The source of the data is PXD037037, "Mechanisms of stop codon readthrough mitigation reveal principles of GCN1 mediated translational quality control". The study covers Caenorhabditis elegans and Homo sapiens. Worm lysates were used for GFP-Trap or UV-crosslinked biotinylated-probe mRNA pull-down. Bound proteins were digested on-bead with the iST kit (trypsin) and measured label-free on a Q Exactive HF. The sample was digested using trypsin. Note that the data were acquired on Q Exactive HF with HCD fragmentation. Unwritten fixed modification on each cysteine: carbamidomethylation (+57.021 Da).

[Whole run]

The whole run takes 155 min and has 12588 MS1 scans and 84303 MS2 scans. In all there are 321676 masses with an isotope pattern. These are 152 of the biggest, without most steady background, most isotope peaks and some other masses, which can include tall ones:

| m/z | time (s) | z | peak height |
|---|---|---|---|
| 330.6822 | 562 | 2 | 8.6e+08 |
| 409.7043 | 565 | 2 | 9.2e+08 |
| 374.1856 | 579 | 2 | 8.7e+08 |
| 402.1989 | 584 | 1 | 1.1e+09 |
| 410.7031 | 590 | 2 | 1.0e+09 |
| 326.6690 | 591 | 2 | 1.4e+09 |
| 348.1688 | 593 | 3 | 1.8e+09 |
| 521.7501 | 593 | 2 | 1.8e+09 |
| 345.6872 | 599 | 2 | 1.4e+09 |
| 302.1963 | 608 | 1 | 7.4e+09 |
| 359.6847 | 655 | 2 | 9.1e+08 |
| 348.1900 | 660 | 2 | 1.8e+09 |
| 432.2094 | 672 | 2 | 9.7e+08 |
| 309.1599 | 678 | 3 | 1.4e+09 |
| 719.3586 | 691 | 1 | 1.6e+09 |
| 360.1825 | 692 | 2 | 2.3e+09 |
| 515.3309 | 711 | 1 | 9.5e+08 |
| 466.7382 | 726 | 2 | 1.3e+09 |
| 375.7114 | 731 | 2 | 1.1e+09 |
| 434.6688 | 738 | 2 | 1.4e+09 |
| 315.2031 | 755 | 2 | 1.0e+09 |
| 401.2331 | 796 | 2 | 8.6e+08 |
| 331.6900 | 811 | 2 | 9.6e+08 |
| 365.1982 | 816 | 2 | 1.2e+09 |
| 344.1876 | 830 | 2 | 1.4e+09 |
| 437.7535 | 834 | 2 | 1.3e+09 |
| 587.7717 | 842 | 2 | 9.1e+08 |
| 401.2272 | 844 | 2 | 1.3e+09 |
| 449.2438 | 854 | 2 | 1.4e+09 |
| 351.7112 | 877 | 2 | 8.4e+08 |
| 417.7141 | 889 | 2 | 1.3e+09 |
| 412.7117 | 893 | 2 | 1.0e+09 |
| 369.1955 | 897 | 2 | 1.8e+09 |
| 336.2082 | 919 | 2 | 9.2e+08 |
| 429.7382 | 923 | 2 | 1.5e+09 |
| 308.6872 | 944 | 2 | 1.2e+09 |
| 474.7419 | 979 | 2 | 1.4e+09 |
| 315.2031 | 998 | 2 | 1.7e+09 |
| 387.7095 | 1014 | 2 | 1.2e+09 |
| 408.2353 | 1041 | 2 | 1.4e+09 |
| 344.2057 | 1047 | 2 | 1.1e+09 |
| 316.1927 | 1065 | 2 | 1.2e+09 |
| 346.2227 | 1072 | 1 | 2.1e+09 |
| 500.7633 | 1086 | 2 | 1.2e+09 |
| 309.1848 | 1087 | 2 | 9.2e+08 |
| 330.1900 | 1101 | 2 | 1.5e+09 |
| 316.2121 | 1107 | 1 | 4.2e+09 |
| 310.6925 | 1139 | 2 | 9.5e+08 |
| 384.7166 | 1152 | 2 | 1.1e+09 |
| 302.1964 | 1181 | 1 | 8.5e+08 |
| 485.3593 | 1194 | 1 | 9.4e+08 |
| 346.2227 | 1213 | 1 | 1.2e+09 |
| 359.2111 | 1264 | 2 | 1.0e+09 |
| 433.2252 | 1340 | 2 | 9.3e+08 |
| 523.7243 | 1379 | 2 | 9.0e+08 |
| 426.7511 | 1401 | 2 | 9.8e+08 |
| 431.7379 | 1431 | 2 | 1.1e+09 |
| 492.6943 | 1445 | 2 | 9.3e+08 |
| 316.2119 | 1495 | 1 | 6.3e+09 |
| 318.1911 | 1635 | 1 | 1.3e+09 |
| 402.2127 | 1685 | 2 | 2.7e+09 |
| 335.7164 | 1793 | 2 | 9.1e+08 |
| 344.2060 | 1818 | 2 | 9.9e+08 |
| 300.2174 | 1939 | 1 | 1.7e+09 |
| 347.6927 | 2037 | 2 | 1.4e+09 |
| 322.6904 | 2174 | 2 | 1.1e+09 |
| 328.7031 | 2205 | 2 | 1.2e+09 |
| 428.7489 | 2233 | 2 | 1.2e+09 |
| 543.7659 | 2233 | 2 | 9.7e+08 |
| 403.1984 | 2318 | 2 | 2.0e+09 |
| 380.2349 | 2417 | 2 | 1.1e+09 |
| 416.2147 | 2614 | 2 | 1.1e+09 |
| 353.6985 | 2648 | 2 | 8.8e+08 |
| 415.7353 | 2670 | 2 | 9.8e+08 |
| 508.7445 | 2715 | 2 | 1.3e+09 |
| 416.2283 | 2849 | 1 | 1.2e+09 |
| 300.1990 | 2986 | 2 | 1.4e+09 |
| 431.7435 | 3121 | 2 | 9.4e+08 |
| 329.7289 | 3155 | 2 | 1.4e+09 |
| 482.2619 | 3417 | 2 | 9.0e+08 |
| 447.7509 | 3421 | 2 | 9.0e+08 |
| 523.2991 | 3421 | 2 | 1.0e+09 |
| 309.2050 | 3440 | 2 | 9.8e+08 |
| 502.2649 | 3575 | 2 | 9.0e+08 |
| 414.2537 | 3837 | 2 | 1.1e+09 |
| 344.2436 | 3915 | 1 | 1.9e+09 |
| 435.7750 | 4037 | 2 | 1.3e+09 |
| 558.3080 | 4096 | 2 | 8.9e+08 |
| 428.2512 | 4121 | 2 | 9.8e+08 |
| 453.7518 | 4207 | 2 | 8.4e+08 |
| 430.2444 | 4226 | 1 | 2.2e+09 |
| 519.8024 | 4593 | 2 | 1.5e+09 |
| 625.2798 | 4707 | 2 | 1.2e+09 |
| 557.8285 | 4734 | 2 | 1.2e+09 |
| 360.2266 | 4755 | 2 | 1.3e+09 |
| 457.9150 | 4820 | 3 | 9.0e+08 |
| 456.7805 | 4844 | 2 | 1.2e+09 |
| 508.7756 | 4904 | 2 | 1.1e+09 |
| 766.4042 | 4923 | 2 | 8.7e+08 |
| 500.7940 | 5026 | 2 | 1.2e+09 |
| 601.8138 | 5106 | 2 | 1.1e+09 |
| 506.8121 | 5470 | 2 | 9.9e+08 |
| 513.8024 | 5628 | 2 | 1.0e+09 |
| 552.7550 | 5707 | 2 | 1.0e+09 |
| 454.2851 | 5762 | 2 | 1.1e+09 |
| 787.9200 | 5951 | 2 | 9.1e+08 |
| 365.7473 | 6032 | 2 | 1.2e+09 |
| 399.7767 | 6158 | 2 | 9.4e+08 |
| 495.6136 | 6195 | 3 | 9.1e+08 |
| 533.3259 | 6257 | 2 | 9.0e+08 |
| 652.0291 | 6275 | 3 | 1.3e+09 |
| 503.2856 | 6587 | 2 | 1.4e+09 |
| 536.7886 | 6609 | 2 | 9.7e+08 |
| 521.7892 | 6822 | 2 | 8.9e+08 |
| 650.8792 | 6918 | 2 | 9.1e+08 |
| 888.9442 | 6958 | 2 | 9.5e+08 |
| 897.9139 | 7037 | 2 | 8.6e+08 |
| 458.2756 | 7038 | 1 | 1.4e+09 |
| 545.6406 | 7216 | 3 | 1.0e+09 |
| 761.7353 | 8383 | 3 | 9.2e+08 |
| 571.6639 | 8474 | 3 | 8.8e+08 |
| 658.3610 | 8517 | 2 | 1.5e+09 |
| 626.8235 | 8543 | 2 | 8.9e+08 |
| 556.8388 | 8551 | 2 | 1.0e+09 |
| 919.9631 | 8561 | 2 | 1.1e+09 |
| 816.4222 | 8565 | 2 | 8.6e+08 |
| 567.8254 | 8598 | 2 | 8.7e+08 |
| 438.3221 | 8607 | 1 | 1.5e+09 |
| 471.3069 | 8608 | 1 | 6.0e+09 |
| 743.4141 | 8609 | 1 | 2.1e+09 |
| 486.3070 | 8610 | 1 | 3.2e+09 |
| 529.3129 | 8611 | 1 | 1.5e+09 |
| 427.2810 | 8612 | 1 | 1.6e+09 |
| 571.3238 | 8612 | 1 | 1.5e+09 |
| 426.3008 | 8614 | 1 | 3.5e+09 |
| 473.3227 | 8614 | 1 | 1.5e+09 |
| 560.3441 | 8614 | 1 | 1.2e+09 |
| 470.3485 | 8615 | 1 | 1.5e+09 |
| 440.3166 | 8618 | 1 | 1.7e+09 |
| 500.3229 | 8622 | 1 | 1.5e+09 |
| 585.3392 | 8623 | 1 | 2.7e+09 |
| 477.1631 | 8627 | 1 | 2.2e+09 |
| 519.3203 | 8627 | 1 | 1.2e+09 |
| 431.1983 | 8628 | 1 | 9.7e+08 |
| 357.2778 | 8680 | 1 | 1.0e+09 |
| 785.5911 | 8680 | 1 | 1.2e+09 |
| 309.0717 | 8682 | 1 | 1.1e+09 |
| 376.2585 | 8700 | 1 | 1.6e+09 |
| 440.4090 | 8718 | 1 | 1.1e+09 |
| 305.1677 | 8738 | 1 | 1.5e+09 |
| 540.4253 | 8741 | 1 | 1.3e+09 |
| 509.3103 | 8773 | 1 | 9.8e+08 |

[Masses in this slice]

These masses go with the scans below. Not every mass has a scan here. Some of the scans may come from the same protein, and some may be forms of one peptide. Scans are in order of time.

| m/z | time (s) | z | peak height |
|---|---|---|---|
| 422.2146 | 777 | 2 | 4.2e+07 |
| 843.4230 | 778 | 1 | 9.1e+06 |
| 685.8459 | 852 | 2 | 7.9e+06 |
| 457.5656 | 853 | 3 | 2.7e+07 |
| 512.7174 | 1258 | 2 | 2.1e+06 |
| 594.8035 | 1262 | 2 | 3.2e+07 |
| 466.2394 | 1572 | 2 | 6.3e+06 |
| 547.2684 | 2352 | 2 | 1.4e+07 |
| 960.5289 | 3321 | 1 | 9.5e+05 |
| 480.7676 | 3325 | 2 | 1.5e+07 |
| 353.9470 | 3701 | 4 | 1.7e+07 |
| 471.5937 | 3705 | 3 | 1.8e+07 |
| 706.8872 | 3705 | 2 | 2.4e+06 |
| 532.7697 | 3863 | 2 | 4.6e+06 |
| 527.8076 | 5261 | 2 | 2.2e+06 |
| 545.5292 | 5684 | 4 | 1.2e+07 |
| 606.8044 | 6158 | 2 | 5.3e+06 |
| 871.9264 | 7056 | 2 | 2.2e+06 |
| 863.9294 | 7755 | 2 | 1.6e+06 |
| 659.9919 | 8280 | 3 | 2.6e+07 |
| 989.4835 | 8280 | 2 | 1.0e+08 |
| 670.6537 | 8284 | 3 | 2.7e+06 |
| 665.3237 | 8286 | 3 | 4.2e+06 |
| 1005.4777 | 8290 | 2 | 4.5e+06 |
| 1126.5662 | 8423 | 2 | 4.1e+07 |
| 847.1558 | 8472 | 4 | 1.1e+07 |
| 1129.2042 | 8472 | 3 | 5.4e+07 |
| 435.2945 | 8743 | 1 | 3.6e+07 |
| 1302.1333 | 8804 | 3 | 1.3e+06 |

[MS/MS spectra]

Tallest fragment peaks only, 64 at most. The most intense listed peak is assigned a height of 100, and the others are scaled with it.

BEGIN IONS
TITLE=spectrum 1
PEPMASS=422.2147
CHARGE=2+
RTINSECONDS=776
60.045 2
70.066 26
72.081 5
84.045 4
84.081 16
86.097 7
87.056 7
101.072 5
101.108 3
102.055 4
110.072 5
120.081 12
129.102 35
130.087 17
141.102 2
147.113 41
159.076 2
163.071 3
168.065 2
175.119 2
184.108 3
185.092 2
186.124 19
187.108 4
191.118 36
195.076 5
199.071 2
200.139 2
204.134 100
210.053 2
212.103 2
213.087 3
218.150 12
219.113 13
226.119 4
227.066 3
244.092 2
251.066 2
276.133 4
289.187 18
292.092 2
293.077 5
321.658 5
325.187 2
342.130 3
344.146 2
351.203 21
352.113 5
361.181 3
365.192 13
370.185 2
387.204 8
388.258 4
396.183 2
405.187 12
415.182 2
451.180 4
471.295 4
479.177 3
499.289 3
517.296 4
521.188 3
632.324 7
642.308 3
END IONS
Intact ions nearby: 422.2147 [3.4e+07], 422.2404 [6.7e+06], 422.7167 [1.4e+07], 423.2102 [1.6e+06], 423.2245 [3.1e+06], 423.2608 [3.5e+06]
Peptide matches:
#1 NPDEVAAK (confidence 0.99)
Ions assigned: y1 = 147.113, y2 = 218.150, y3 = 289.187, y4 = 388.258, y5 = 517.296, y6 = 632.324, y7++ = 365.192, b2 = 212.103, y1-H2O = 129.102, y1-NH3 = 130.087, y2-H2O = 200.139, y5-H2O = 499.289, b2-NH3 = 195.076, a1 = 87.056, a2 = 184.108, int PDE = 342.130, int DEV = 344.146, int DEVA = 415.182, immonium P = 70.066, immonium V = 72.081, immonium E-H2O = 84.045, immonium K-NH3 = 84.081, immonium K = 101.108, immonium E = 102.055

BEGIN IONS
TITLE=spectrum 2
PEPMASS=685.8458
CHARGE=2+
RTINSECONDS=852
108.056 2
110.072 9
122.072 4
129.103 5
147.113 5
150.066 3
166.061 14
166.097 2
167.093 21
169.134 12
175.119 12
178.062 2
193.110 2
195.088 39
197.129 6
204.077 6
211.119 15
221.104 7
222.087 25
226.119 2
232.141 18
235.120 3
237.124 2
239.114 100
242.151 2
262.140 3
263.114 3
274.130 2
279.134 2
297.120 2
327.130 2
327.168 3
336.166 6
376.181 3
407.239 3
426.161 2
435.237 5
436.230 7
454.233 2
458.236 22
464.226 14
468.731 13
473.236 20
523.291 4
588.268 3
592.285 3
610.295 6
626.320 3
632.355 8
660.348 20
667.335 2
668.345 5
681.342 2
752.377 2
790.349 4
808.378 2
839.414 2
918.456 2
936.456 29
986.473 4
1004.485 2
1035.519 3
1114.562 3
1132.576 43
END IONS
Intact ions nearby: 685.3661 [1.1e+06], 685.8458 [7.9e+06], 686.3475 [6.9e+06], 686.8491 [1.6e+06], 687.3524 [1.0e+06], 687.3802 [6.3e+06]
Peptide matches:
#1 THPVPSAAHPNDK (confidence 0.99)
Ions assigned: y1 = 147.113, y2 = 262.140, y3 = 376.181, y4 = 473.236, y5 = 610.295, y6 = 681.342, y7 = 752.377, y8 = 839.414, y9 = 936.456, y9++ = 468.731, y10 = 1035.519, y11 = 1132.576, b2 = 239.114, b3 = 336.166, b4 = 435.237, y1-H2O = 129.103, y5-H2O = 592.285, y9-H2O = 918.456, y11-H2O = 1114.562, y12-H2O++ = 626.320, b2-H2O = 221.104, a2 = 211.119, a4 = 407.239, int PV-CO = 169.134, int PV = 197.129, int HP = 235.120, int PND = 327.130, int PSAA = 327.168, int PSAAH = 464.226, int PVPSAA = 523.291, immonium H = 110.072

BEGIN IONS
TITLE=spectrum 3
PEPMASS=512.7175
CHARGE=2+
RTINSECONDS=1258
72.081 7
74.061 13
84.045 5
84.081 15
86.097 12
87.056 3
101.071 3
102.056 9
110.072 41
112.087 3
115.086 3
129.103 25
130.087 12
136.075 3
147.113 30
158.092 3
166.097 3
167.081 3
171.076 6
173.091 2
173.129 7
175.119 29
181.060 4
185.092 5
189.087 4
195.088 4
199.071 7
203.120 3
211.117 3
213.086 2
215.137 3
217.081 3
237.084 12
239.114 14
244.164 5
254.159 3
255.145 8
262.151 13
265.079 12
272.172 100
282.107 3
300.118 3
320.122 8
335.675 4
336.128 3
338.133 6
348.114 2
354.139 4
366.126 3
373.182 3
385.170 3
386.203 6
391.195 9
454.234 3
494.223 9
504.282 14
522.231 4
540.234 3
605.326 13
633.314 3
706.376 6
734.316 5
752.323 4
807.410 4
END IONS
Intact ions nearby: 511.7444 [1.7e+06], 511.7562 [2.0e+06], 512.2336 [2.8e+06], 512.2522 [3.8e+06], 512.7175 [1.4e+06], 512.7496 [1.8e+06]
Peptide matches:
#1 M[+15.9949]DEESIER (confidence 0.90)
Ions assigned: y1 = 175.119, y4 = 504.282, y5 = 633.314, y1-NH3 = 158.092, b2-CH4SO = 199.071, immonium E-H2O = 84.045, immonium L/I = 86.097, immonium E = 102.056, immonium R-NH3 = 112.087

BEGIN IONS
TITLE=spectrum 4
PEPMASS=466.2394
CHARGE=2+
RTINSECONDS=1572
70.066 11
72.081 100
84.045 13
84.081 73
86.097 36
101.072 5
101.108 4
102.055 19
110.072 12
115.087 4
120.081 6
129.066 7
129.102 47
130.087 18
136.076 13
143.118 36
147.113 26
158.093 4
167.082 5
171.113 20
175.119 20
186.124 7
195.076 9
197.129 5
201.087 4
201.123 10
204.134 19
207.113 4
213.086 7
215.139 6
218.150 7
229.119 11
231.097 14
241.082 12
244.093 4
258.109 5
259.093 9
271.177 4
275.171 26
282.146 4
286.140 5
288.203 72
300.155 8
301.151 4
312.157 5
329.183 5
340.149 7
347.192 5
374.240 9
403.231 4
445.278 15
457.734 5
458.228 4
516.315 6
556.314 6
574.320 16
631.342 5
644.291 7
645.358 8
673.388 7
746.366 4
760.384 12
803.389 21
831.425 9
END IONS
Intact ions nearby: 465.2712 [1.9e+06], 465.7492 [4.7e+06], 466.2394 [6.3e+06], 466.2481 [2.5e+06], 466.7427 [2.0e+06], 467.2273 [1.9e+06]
Peptide matches:
#1 EEVEAVAGK (confidence 0.98)
Ions assigned: y1 = 147.113, y2 = 204.134, y3 = 275.171, y4 = 374.240, y5 = 445.278, y6 = 574.320, y7 = 673.388, b2 = 259.093, y1-H2O = 129.102, y1-NH3 = 130.087, y6-H2O = 556.314, b2-H2O = 241.082, b3-H2O = 340.149, a1 = 102.055, a2 = 231.097, int VEA-H2O = 282.146, int VEA = 300.155, immonium V = 72.081, immonium E-H2O = 84.045, immonium K-NH3 = 84.081, immonium K = 101.108
Likely also present: KGDDIDIR, 2+, precursor 466.25. Ions: y1 = 175.119, b2 = 186.124, y2 = 288.203, b3 = 301.151, y3 = 403.231, y4 = 516.315, y5 = 631.342, b6 = 644.291, y6 = 746.366, y7 = 803.389

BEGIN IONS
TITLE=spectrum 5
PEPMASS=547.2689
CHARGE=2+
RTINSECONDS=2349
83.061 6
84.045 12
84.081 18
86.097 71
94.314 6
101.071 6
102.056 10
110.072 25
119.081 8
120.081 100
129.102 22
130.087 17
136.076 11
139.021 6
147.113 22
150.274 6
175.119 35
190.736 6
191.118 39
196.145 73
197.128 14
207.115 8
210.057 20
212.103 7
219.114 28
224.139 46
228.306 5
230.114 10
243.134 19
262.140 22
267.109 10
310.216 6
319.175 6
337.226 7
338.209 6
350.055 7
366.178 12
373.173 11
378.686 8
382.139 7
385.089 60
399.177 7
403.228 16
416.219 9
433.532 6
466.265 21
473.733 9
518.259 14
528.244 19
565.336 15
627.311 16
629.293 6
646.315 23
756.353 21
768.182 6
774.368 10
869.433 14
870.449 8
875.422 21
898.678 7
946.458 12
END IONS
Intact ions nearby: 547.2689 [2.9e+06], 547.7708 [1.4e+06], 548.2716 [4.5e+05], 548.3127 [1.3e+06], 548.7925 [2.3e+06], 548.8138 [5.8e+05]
Peptide matches:
#1 FATQQDIDR (confidence 0.99)
Ions assigned: y1 = 175.119, y3 = 403.228, y4 = 518.259, y5 = 646.315, y6 = 774.368, y7 = 875.422, y8 = 946.458, y8++ = 473.733, b2 = 219.114, y5-NH3 = 629.293, y6-H2O++ = 378.686, a2 = 191.118, immonium Q-NH3 = 84.045, immonium L/I = 86.097, immonium Q = 101.071, immonium F = 120.081

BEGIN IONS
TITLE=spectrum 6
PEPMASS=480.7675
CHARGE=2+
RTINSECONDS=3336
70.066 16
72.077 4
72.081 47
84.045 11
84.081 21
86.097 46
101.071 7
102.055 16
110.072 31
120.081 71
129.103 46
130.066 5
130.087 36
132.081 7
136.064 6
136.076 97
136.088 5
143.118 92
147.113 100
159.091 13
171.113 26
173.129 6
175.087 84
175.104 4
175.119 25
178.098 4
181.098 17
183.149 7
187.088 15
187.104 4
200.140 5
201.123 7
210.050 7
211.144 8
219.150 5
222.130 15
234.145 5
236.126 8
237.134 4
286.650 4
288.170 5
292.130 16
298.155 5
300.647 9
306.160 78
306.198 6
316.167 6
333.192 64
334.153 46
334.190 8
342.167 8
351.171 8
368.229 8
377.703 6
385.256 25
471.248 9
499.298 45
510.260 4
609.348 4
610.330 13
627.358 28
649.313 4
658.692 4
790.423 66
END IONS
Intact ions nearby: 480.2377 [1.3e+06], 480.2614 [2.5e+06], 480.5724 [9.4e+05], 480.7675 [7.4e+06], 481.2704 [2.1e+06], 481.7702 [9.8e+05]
Peptide matches:
#1 AVYQNPLR (confidence 0.99)
Ions assigned: y1 = 175.119, y3 = 385.256, y4 = 499.298, y5 = 627.358, y6 = 790.423, b2 = 171.113, y3-NH3 = 368.229, y5-NH3 = 610.330, b3-H2O = 316.167, a2 = 143.118, immonium P = 70.066, immonium V = 72.081, immonium Q-NH3 = 84.045, immonium L/I = 86.097, immonium Q = 101.071, immonium Y = 136.076

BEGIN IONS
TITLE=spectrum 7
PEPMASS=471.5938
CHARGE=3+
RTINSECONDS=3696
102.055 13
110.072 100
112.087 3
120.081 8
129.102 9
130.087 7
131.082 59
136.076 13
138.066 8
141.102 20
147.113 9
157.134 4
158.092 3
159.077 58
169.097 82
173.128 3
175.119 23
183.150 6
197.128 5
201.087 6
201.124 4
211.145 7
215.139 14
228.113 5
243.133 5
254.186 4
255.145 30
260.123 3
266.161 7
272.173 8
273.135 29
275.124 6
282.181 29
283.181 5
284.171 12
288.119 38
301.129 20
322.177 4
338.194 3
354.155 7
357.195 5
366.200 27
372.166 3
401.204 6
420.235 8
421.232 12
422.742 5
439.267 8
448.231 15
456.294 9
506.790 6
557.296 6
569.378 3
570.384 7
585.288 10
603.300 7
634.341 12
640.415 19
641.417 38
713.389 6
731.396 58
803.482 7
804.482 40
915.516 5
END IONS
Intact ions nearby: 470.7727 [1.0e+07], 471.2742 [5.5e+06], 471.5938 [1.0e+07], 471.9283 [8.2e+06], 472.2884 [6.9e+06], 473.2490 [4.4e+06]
Peptide matches:
#1 SAELPALPGGVHHK (confidence 0.99)
Ions assigned: y1 = 147.113, y2 = 284.171, y3 = 421.232, y6 = 634.341, y7 = 731.396, y7++ = 366.200, y8++ = 422.742, y9 = 915.516, y10++ = 506.790, b2 = 159.077, b3 = 288.119, b4 = 401.204, y1-H2O = 129.102, y1-NH3 = 130.087, y2-H2O = 266.161, a2 = 131.082, a3 = 260.123, int PA-CO = 141.102, int PA = 169.097, int LP-CO = 183.150, int AE = 201.087, int LP = 211.145, int EL-CO = 215.139, int EL = 243.133, int HH = 275.124, int LPA = 282.181, int PGGVH = 448.231, int PGGVHH = 585.288, immonium E = 102.055, immonium H = 110.072

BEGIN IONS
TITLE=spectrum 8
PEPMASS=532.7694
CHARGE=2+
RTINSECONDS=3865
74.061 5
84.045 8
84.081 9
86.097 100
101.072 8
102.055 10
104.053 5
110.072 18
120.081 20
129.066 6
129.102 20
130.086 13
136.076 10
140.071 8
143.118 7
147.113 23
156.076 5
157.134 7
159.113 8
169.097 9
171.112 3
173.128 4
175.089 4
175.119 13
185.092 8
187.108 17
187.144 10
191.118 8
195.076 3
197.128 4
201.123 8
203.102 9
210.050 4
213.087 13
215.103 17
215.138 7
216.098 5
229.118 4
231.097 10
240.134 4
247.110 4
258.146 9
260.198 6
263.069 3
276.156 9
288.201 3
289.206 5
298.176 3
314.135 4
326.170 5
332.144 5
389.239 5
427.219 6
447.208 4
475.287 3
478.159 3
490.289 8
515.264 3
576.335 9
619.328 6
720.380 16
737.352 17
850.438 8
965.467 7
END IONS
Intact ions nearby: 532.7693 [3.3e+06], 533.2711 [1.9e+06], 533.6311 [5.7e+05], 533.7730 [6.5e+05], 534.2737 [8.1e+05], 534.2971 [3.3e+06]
Peptide matches: none found

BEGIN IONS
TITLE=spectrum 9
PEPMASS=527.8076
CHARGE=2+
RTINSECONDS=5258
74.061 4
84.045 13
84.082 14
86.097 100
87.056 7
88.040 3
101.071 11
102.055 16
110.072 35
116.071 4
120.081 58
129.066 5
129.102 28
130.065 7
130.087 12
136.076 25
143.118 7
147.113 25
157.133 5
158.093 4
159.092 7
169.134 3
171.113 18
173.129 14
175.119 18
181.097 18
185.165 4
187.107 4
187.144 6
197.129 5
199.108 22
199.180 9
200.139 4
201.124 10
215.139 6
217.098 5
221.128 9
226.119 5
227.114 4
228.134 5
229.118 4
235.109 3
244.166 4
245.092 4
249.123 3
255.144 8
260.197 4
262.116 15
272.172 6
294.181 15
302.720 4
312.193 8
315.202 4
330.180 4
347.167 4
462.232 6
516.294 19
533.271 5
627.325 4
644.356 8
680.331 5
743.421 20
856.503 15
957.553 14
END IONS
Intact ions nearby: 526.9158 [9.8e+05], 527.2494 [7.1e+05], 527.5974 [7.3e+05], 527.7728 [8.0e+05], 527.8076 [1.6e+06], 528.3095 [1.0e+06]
Peptide matches:
#1 PTIVQPFPR (confidence 0.99)
Ions assigned: y1 = 175.119, y2 = 272.172, y4 = 516.294, y5 = 644.356, y6 = 743.421, y7 = 856.503, y8 = 957.553, b2 = 199.108, b3 = 312.193, y1-NH3 = 158.093, y2-NH3 = 255.144, y5-NH3 = 627.325, b2-H2O = 181.097, b3-H2O = 294.181, a2 = 171.113, int TI-CO = 187.144, int TI-H2O = 197.129, int VQ-CO = 200.139, int TI = 215.139, int QP = 226.119, int VQ = 228.134, immonium T = 74.061, immonium Q-NH3 = 84.045, immonium L/I = 86.097, immonium Q = 101.071, immonium F = 120.081

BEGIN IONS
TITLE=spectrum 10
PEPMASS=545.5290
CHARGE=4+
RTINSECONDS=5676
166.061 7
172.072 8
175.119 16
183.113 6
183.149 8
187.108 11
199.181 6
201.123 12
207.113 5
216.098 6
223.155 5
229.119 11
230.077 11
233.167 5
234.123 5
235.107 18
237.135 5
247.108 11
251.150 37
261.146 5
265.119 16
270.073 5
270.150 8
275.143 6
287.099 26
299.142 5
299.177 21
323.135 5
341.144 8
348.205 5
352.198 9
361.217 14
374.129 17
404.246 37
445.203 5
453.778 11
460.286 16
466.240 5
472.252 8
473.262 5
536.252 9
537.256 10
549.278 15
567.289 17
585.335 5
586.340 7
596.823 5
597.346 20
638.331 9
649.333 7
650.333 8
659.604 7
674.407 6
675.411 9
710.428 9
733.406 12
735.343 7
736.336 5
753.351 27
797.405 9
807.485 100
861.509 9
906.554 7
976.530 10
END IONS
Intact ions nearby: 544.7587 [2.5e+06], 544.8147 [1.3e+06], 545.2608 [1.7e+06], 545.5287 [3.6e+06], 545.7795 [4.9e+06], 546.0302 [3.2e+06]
Peptide matches: unknown

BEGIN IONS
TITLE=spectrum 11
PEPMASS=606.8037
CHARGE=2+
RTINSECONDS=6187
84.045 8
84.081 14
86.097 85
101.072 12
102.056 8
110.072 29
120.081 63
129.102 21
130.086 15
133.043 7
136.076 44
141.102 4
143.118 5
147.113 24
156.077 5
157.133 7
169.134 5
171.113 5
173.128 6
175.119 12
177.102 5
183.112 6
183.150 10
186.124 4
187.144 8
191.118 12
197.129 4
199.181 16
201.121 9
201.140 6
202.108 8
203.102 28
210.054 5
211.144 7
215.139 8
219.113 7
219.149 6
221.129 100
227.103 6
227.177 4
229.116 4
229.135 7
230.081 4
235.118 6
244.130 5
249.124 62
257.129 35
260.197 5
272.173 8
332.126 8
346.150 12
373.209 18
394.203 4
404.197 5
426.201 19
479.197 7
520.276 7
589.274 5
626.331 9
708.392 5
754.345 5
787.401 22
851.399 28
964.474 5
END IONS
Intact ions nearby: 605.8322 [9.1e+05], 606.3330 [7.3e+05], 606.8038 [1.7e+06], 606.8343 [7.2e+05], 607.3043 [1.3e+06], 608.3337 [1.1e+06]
Peptide matches:
#1 TFLPSM[+15.9949]FPEK (confidence 0.99)
Ions assigned: y1 = 147.113, y3 = 373.209, y4 = 520.276, y6 = 754.345, y7 = 851.399, y7++ = 426.201, y8 = 964.474, b2 = 249.124, y1-H2O = 129.102, y1-NH3 = 130.086, y7-CH4SO = 787.401, y7-CH4SO++ = 394.203, a2 = 221.129, int LP-CO = 183.150, int LP = 211.144, int PE = 227.103, int PSM[+15.9949] = 332.126, int PSM[+15.9949]F = 479.197, immonium E-H2O = 84.045, immonium K-NH3 = 84.081, immonium L/I = 86.097, immonium E = 102.056, immonium F = 120.081

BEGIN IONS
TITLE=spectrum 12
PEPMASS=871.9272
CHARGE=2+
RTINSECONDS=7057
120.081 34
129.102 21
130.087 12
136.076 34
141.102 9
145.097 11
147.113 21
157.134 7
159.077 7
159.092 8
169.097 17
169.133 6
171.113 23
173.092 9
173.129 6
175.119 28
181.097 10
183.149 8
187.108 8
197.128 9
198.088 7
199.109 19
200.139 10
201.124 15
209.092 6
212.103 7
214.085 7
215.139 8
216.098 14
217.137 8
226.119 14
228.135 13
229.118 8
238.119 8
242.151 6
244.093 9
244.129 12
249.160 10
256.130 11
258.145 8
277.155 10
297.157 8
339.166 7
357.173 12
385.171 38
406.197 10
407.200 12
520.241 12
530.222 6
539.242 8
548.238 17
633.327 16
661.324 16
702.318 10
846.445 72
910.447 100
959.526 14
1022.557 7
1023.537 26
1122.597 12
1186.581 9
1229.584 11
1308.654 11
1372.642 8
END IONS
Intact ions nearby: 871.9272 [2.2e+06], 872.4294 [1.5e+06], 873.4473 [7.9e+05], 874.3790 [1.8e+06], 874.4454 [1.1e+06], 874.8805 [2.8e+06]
Peptide matches:
#1 TAPTGEYLPSGSFM[+15.9949]IR (confidence 0.90)
Ions assigned: y1 = 175.119, y8 = 910.447, y9 = 1023.537, y10 = 1186.581, y12 = 1372.642, b2 = 173.092, y8-CH4SO = 846.445, y9-CH4SO = 959.526, y10-CH4SO = 1122.597, y12-CH4SO = 1308.654, b6-H2O = 539.242, b7-H2O = 702.318, a2 = 145.097, a3 = 242.151, int PTG-H2O = 238.119, int PTG = 256.130, int PTGE = 385.171, int EYL = 406.197, int PTGEY = 548.238, immonium F = 120.081, immonium Y = 136.076

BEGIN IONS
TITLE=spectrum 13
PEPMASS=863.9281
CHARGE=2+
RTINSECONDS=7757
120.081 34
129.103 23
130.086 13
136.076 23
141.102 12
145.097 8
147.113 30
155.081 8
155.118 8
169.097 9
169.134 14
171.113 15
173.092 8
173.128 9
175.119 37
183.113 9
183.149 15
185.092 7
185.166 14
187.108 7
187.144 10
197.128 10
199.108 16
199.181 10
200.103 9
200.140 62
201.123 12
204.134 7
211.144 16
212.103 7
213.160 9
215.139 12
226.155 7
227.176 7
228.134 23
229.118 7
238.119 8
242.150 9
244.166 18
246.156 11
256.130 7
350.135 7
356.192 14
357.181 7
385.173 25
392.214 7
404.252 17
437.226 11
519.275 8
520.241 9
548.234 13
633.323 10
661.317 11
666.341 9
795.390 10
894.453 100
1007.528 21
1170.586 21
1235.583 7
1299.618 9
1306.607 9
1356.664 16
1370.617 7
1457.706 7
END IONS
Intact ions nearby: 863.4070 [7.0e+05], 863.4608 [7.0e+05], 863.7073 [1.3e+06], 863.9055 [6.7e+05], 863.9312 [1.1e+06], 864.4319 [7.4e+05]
Compared with scan 12, this peptide measures about 16.00 Da lighter. Shared peaks include scan 12's b2 and y1. Shifted by that mass: scan 12's y8 to 894.453, y9 to 1007.528, y10 to 1170.586, y12 to 1356.664.
Peptide matches:
#1 TAPTGEYLPSGSFMIR (confidence 0.99)
Ions assigned: y1 = 175.119, y8 = 894.453, y9 = 1007.528, y10 = 1170.586, y11 = 1299.618, y12 = 1356.664, y13 = 1457.706, b2 = 173.092, b2-H2O = 155.081, a2 = 145.097, a3 = 242.150, int PTG-H2O = 238.119, int PTG = 256.130, int GEY = 350.135, int PTGE = 385.173, int PTGEY = 548.234, int PTGEYL = 661.317, immonium F = 120.081, immonium Y = 136.076
Likely also present: NIQAEEM[+15.9949]VEFDSGIK, 2+, precursor 863.41. Ions: y1 = 147.113, b2 = 228.134, b3 = 356.192, y4 = 404.252, y5 = 519.275, y6 = 666.341, y7 = 795.390, y12 = 1370.617

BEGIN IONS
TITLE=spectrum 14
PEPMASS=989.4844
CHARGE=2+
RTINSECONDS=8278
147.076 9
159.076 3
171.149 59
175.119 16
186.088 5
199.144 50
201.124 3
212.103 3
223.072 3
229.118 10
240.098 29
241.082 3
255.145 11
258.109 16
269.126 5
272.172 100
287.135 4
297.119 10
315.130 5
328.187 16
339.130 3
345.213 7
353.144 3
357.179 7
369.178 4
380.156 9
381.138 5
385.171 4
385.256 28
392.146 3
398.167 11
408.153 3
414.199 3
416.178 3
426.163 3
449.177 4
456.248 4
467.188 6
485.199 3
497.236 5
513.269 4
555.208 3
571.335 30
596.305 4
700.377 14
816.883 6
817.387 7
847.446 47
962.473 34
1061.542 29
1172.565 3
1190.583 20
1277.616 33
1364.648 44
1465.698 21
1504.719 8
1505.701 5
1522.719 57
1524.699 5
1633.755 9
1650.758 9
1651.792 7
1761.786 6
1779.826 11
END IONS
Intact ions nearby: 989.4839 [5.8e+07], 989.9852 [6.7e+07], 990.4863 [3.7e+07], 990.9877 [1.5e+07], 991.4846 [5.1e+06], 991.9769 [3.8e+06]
Peptide matches:
#1 VVEQGTSSEVDFEWIPR (confidence 0.99)
Ions assigned: y1 = 175.119, y2 = 272.172, y3 = 385.256, y4 = 571.335, y5 = 700.377, y6 = 847.446, y7 = 962.473, y8 = 1061.542, y9 = 1190.583, y10 = 1277.616, y11 = 1364.648, y12 = 1465.698, y13 = 1522.719, y15 = 1779.826, b2 = 199.144, b3 = 328.187, b4 = 456.248, b5 = 513.269, y2-NH3 = 255.145, y9-H2O = 1172.565, y13-H2O = 1504.719, y13-NH3 = 1505.701, y14-NH3 = 1633.755, y14-H2O++ = 816.883, b6-H2O = 596.305, a2 = 171.149, int GT = 159.076, int QG = 186.088, int VE-CO = 201.124, int VE = 229.118, int EQ-H2O = 240.098, int EQ = 258.109, int QGT-H2O = 269.126, int QGT = 287.135, int EQG-H2O = 297.119, int EQG = 315.130, int VEQ = 357.179, int DFE = 392.146, int VEQG = 414.199, int EQGT = 416.178, y14-H2O++ M+1 = 817.387

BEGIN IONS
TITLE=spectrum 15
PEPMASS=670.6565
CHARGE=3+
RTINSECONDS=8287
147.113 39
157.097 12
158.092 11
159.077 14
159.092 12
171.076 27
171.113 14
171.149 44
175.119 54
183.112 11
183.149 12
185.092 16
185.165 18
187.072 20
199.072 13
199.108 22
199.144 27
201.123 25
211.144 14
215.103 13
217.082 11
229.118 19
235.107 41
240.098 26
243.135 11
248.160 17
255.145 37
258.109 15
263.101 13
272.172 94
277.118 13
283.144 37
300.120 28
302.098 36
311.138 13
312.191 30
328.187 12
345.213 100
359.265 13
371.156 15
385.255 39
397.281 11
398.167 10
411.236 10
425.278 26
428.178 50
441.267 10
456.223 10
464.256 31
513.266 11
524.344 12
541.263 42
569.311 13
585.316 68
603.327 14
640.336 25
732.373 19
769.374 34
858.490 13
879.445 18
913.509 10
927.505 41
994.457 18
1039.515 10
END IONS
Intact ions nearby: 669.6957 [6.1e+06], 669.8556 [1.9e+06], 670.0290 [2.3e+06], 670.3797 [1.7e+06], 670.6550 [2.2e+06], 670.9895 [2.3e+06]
Relative to scan 14, the neutral mass is about 31.99 Da heavier. Recurring here: that scan's b2, b3, b5, y1, y2 and y3. Shifted by that mass: that scan's y4 to 603.327, y5 to 732.373, y6 to 879.445, y7 to 994.457.
Peptide matches:
#1 VVEQGTSSEVDFEW[+31.9898]IPR (confidence 0.90)
Ions assigned: y1 = 175.119, y2 = 272.172, y3 = 385.255, y4 = 603.327, y5 = 732.373, y6 = 879.445, y7 = 994.457, b2 = 199.144, b3 = 328.187, b5 = 513.266, y1-NH3 = 158.092, y2-NH3 = 255.145, y4-H2O = 585.316, a2 = 171.149, immonium W = 159.092

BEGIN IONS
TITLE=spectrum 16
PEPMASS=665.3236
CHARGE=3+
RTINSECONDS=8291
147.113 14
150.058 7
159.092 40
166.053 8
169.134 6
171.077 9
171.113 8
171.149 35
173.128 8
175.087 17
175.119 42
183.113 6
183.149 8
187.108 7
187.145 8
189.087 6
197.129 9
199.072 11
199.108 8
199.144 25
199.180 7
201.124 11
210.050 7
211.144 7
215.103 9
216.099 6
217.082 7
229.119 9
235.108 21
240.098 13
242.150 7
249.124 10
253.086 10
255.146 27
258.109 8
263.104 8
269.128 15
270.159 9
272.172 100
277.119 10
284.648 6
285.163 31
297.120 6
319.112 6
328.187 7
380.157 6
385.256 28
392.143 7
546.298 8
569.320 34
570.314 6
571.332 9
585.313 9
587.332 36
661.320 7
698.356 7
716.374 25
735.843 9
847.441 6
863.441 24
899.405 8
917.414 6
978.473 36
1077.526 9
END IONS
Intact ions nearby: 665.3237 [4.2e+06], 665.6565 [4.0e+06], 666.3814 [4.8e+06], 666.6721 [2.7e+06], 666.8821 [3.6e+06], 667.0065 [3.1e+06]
Against scan 14, the neutral mass is about 15.99 Da heavier. Recurring here: that scan's b2, b3, y1, y2 and y3. Moved by the same mass: that scan's y4 to 587.332, y5 to 716.374, y6 to 863.441, y7 to 978.473.
Peptide matches:
#1 VVEQGTSSEVDFEW[+15.9949]IPR (confidence 0.75)
#2 something else (confidence 0.25)
Ions assigned: y1 = 175.119, y2 = 272.172, y3 = 385.256, y4 = 587.332, y5 = 716.374, y6 = 863.441, y7 = 978.473, b2 = 199.144, b3 = 328.187, b9 = 917.414, y2-NH3 = 255.146, y4-H2O = 569.320, y5-H2O = 698.356, b9-H2O = 899.405, a2 = 171.149, int TS-H2O = 171.077, int IP-CO = 183.149, int VD-CO = 187.108, int TS = 189.087, int SE-H2O = 199.072, int VE-CO = 201.124, int IP = 211.144, int VD = 215.103, int SE = 217.082, int VE = 229.119, int DF-CO = 235.108, int EQ-H2O = 240.098, int FE-CO = 249.124, int EQ = 258.109, int DF = 263.104, int FE = 277.119, int DFE = 392.143, immonium W = 159.092

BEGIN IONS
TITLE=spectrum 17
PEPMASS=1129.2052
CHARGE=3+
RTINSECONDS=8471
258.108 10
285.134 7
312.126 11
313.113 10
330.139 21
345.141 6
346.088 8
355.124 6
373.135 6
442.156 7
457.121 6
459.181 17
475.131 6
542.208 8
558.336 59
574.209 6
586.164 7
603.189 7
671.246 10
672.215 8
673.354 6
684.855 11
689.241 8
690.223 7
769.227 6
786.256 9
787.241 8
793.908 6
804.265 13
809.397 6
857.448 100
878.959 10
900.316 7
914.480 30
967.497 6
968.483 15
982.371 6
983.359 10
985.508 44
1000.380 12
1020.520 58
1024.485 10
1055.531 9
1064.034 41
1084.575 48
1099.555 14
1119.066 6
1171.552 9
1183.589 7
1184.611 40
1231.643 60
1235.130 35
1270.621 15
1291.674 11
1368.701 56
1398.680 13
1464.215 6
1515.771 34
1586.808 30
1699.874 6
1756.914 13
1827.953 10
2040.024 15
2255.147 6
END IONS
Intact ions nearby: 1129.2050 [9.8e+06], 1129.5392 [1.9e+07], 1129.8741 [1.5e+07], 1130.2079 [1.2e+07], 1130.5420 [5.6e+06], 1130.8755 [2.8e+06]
Peptide matches:
#1 NSQEDDDLTIGASPDAGLAFHFVQPSDANVVR (confidence 0.99)
Ions assigned: y5 = 558.336, y8 = 857.448, y9 = 985.508, y10 = 1084.575, y11 = 1231.643, y12 = 1368.701, y12++ = 684.855, y13 = 1515.771, y14 = 1586.808, y14++ = 793.908, y16 = 1756.914, y16++ = 878.959, y17 = 1827.953, y17++ = 914.480, y19 = 2040.024, y19++ = 1020.520, y20++ = 1064.034, y21++ = 1099.555, y23++ = 1184.611, y24++ = 1235.130, y25++ = 1291.674, y28++ = 1464.215, b3 = 330.139, b4 = 459.181, b5 = 574.209, b6 = 689.241, b7 = 804.265, y9-H2O = 967.497, y9-NH3 = 968.483, y20-NH3++ = 1055.531, y22-H2O++ = 1119.066, b3-NH3 = 313.113, b4-NH3 = 442.156, b6-NH3 = 672.215, b7-H2O = 786.256, b7-NH3 = 787.241, b8-NH3 = 900.316, b9-H2O = 1000.380, int QE = 258.108, int FH = 285.134, int SQE = 345.141, int DDD = 346.088, int QED-H2O = 355.124, int QED = 373.135, int EDDD = 475.131

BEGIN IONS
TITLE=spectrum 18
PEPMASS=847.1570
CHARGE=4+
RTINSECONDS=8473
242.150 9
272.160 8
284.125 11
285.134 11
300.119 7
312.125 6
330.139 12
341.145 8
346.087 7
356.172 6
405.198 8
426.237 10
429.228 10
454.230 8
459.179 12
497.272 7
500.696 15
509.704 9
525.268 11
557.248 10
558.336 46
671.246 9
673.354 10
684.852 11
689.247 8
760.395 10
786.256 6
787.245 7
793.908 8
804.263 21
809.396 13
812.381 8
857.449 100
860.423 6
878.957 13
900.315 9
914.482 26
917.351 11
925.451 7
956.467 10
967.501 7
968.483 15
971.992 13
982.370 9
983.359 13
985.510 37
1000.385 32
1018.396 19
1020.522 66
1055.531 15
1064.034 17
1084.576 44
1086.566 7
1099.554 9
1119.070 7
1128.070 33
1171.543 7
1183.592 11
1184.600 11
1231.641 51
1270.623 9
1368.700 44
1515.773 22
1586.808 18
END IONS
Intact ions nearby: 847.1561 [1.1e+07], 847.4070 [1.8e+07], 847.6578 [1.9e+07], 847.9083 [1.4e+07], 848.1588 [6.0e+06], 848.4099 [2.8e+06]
The same neutral mass as scan 17, in a different charge state and at about the same time. Recurring here: that scan's y14, y14++, y16++, y17++, y19++, y20++, y21++ and y23++.
Peptide matches:
#1 NSQEDDDLTIGASPDAGLAFHFVQPSDANVVR (confidence 0.99)
Ions assigned: y5 = 558.336, y7 = 760.395, y8 = 857.449, y8++ = 429.228, y9 = 985.510, y10 = 1084.576, y11 = 1231.641, y12 = 1368.700, y12++ = 684.852, y13 = 1515.773, y14 = 1586.808, y14++ = 793.908, y16++ = 878.957, y17++ = 914.482, y18++ = 971.992, y19++ = 1020.522, y20++ = 1064.034, y21++ = 1099.554, y22++ = 1128.070, y23++ = 1184.600, b3 = 330.139, b4 = 459.179, b7 = 804.263, b8 = 917.351, b9 = 1018.396, y9-H2O = 967.501, y9-NH3 = 968.483, y20-NH3++ = 1055.531, y22-H2O++ = 1119.070, b7-H2O = 786.256, b7-NH3 = 787.245, b8-NH3 = 900.315, b9-H2O = 1000.385, int IGA = 242.150, int TIG = 272.160, int PDA = 284.125, int FH = 285.134, int SPD = 300.119, int PDAG = 341.145, int DDD = 346.087, int AFH = 356.172, int PDAGL = 454.230, int PDAGLA = 525.268

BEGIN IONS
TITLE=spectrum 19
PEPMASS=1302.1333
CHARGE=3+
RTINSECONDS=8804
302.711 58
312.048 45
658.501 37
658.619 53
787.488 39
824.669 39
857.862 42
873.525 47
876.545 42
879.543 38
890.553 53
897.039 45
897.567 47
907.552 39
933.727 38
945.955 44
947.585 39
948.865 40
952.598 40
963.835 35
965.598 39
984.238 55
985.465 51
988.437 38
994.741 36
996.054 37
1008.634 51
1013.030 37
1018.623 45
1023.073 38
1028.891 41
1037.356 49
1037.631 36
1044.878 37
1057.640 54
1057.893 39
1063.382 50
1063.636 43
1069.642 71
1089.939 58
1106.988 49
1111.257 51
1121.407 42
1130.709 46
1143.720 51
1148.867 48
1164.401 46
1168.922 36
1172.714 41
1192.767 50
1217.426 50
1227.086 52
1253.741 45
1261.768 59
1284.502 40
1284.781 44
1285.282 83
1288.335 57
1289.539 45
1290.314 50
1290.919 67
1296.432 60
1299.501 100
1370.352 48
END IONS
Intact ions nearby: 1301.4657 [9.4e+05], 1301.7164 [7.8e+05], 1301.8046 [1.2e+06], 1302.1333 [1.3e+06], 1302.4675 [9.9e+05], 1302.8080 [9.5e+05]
Peptide matches: none found

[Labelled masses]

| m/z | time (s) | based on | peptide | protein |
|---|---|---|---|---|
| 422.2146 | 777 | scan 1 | NPDEVAAK | sax-7 |
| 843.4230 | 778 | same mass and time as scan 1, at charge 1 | NPDEVAAK | sax-7 |
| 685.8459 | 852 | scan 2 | THPVPSAAHPNDK | sax-7 |
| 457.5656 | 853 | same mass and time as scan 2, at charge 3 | THPVPSAAHPNDK | sax-7 |
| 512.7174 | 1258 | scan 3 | M[+15.9949]DEESIER | Nuclear export mediator factor NEMF (Q9BKR5) |
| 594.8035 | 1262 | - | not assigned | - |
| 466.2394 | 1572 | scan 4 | EEVEAVAGK | sax-7 |
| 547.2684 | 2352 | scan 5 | FATQQDIDR | sax-7 |
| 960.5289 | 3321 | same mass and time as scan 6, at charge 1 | AVYQNPLR | ndua-7 |
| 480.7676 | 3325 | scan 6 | AVYQNPLR | ndua-7 |
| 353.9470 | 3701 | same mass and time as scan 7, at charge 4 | SAELPALPGGVHHK | ndua-7 |
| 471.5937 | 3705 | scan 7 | SAELPALPGGVHHK | ndua-7 |
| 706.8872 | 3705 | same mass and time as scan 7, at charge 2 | SAELPALPGGVHHK | ndua-7 |
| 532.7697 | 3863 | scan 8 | not assigned | - |
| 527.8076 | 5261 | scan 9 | PTIVQPFPR | sax-7 |
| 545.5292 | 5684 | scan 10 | not assigned | - |
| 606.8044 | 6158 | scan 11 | TFLPSM[+15.9949]FPEK | sax-7 |
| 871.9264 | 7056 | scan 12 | TAPTGEYLPSGSFM[+15.9949]IR | Nuclear export mediator factor NEMF (Q9BKR5) |
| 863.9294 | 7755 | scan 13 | TAPTGEYLPSGSFMIR | Nuclear export mediator factor NEMF (Q9BKR5) |
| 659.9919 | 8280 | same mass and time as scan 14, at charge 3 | VVEQGTSSEVDFEWIPR | trap-1 |
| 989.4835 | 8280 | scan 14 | VVEQGTSSEVDFEWIPR | trap-1 |
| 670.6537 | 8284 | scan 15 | VVEQGTSSEVDFEW[+31.9898]IPR | trap-1 |
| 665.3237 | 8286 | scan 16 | VVEQGTSSEVDFEW[+15.9949]IPR (uncertain) | trap-1, if the peptide is right |
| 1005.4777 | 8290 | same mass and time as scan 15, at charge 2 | VVEQGTSSEVDFEW[+31.9898]IPR | trap-1 |
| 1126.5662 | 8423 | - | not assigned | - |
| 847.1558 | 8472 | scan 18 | NSQEDDDLTIGASPDAGLAFHFVQPSDANVVR | trap-1 |
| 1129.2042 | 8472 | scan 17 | NSQEDDDLTIGASPDAGLAFHFVQPSDANVVR | trap-1 |
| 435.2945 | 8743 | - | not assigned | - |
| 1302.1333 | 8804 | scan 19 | not assigned | - |

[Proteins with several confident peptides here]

- Scans 1, 2, 4, 5, 9 and 11: 6 peptides of Neuroglian (sax-7, Q53U87). These scans cover residues 85-94, 328-336, 453-461, 537-545, 689-701 and 755-762 of its 1331 residues.
- Scans 3, 12 and 13: 2 peptides of Nuclear export mediator factor NEMF (CELE_Y82E9BR.18, Q9BKR5). These scans cover residues 588-603 and 624-631 of its 921 residues.
- Scans 6 and 7: 2 peptides of NADH dehydrogenase [ubiquinone] 1 alpha subcomplex subunit 7 (ndua-7, O02267). These scans cover residues 48-55 and 66-79 of its 168 residues.
- Scans 14, 15, 17 and 18: 2 peptides of Translocon-associated protein subunit alpha (trap-1, Q95XT5). These scans cover residues 34-65 and 215-231 of its 257 residues. Scan 16 may belong here too.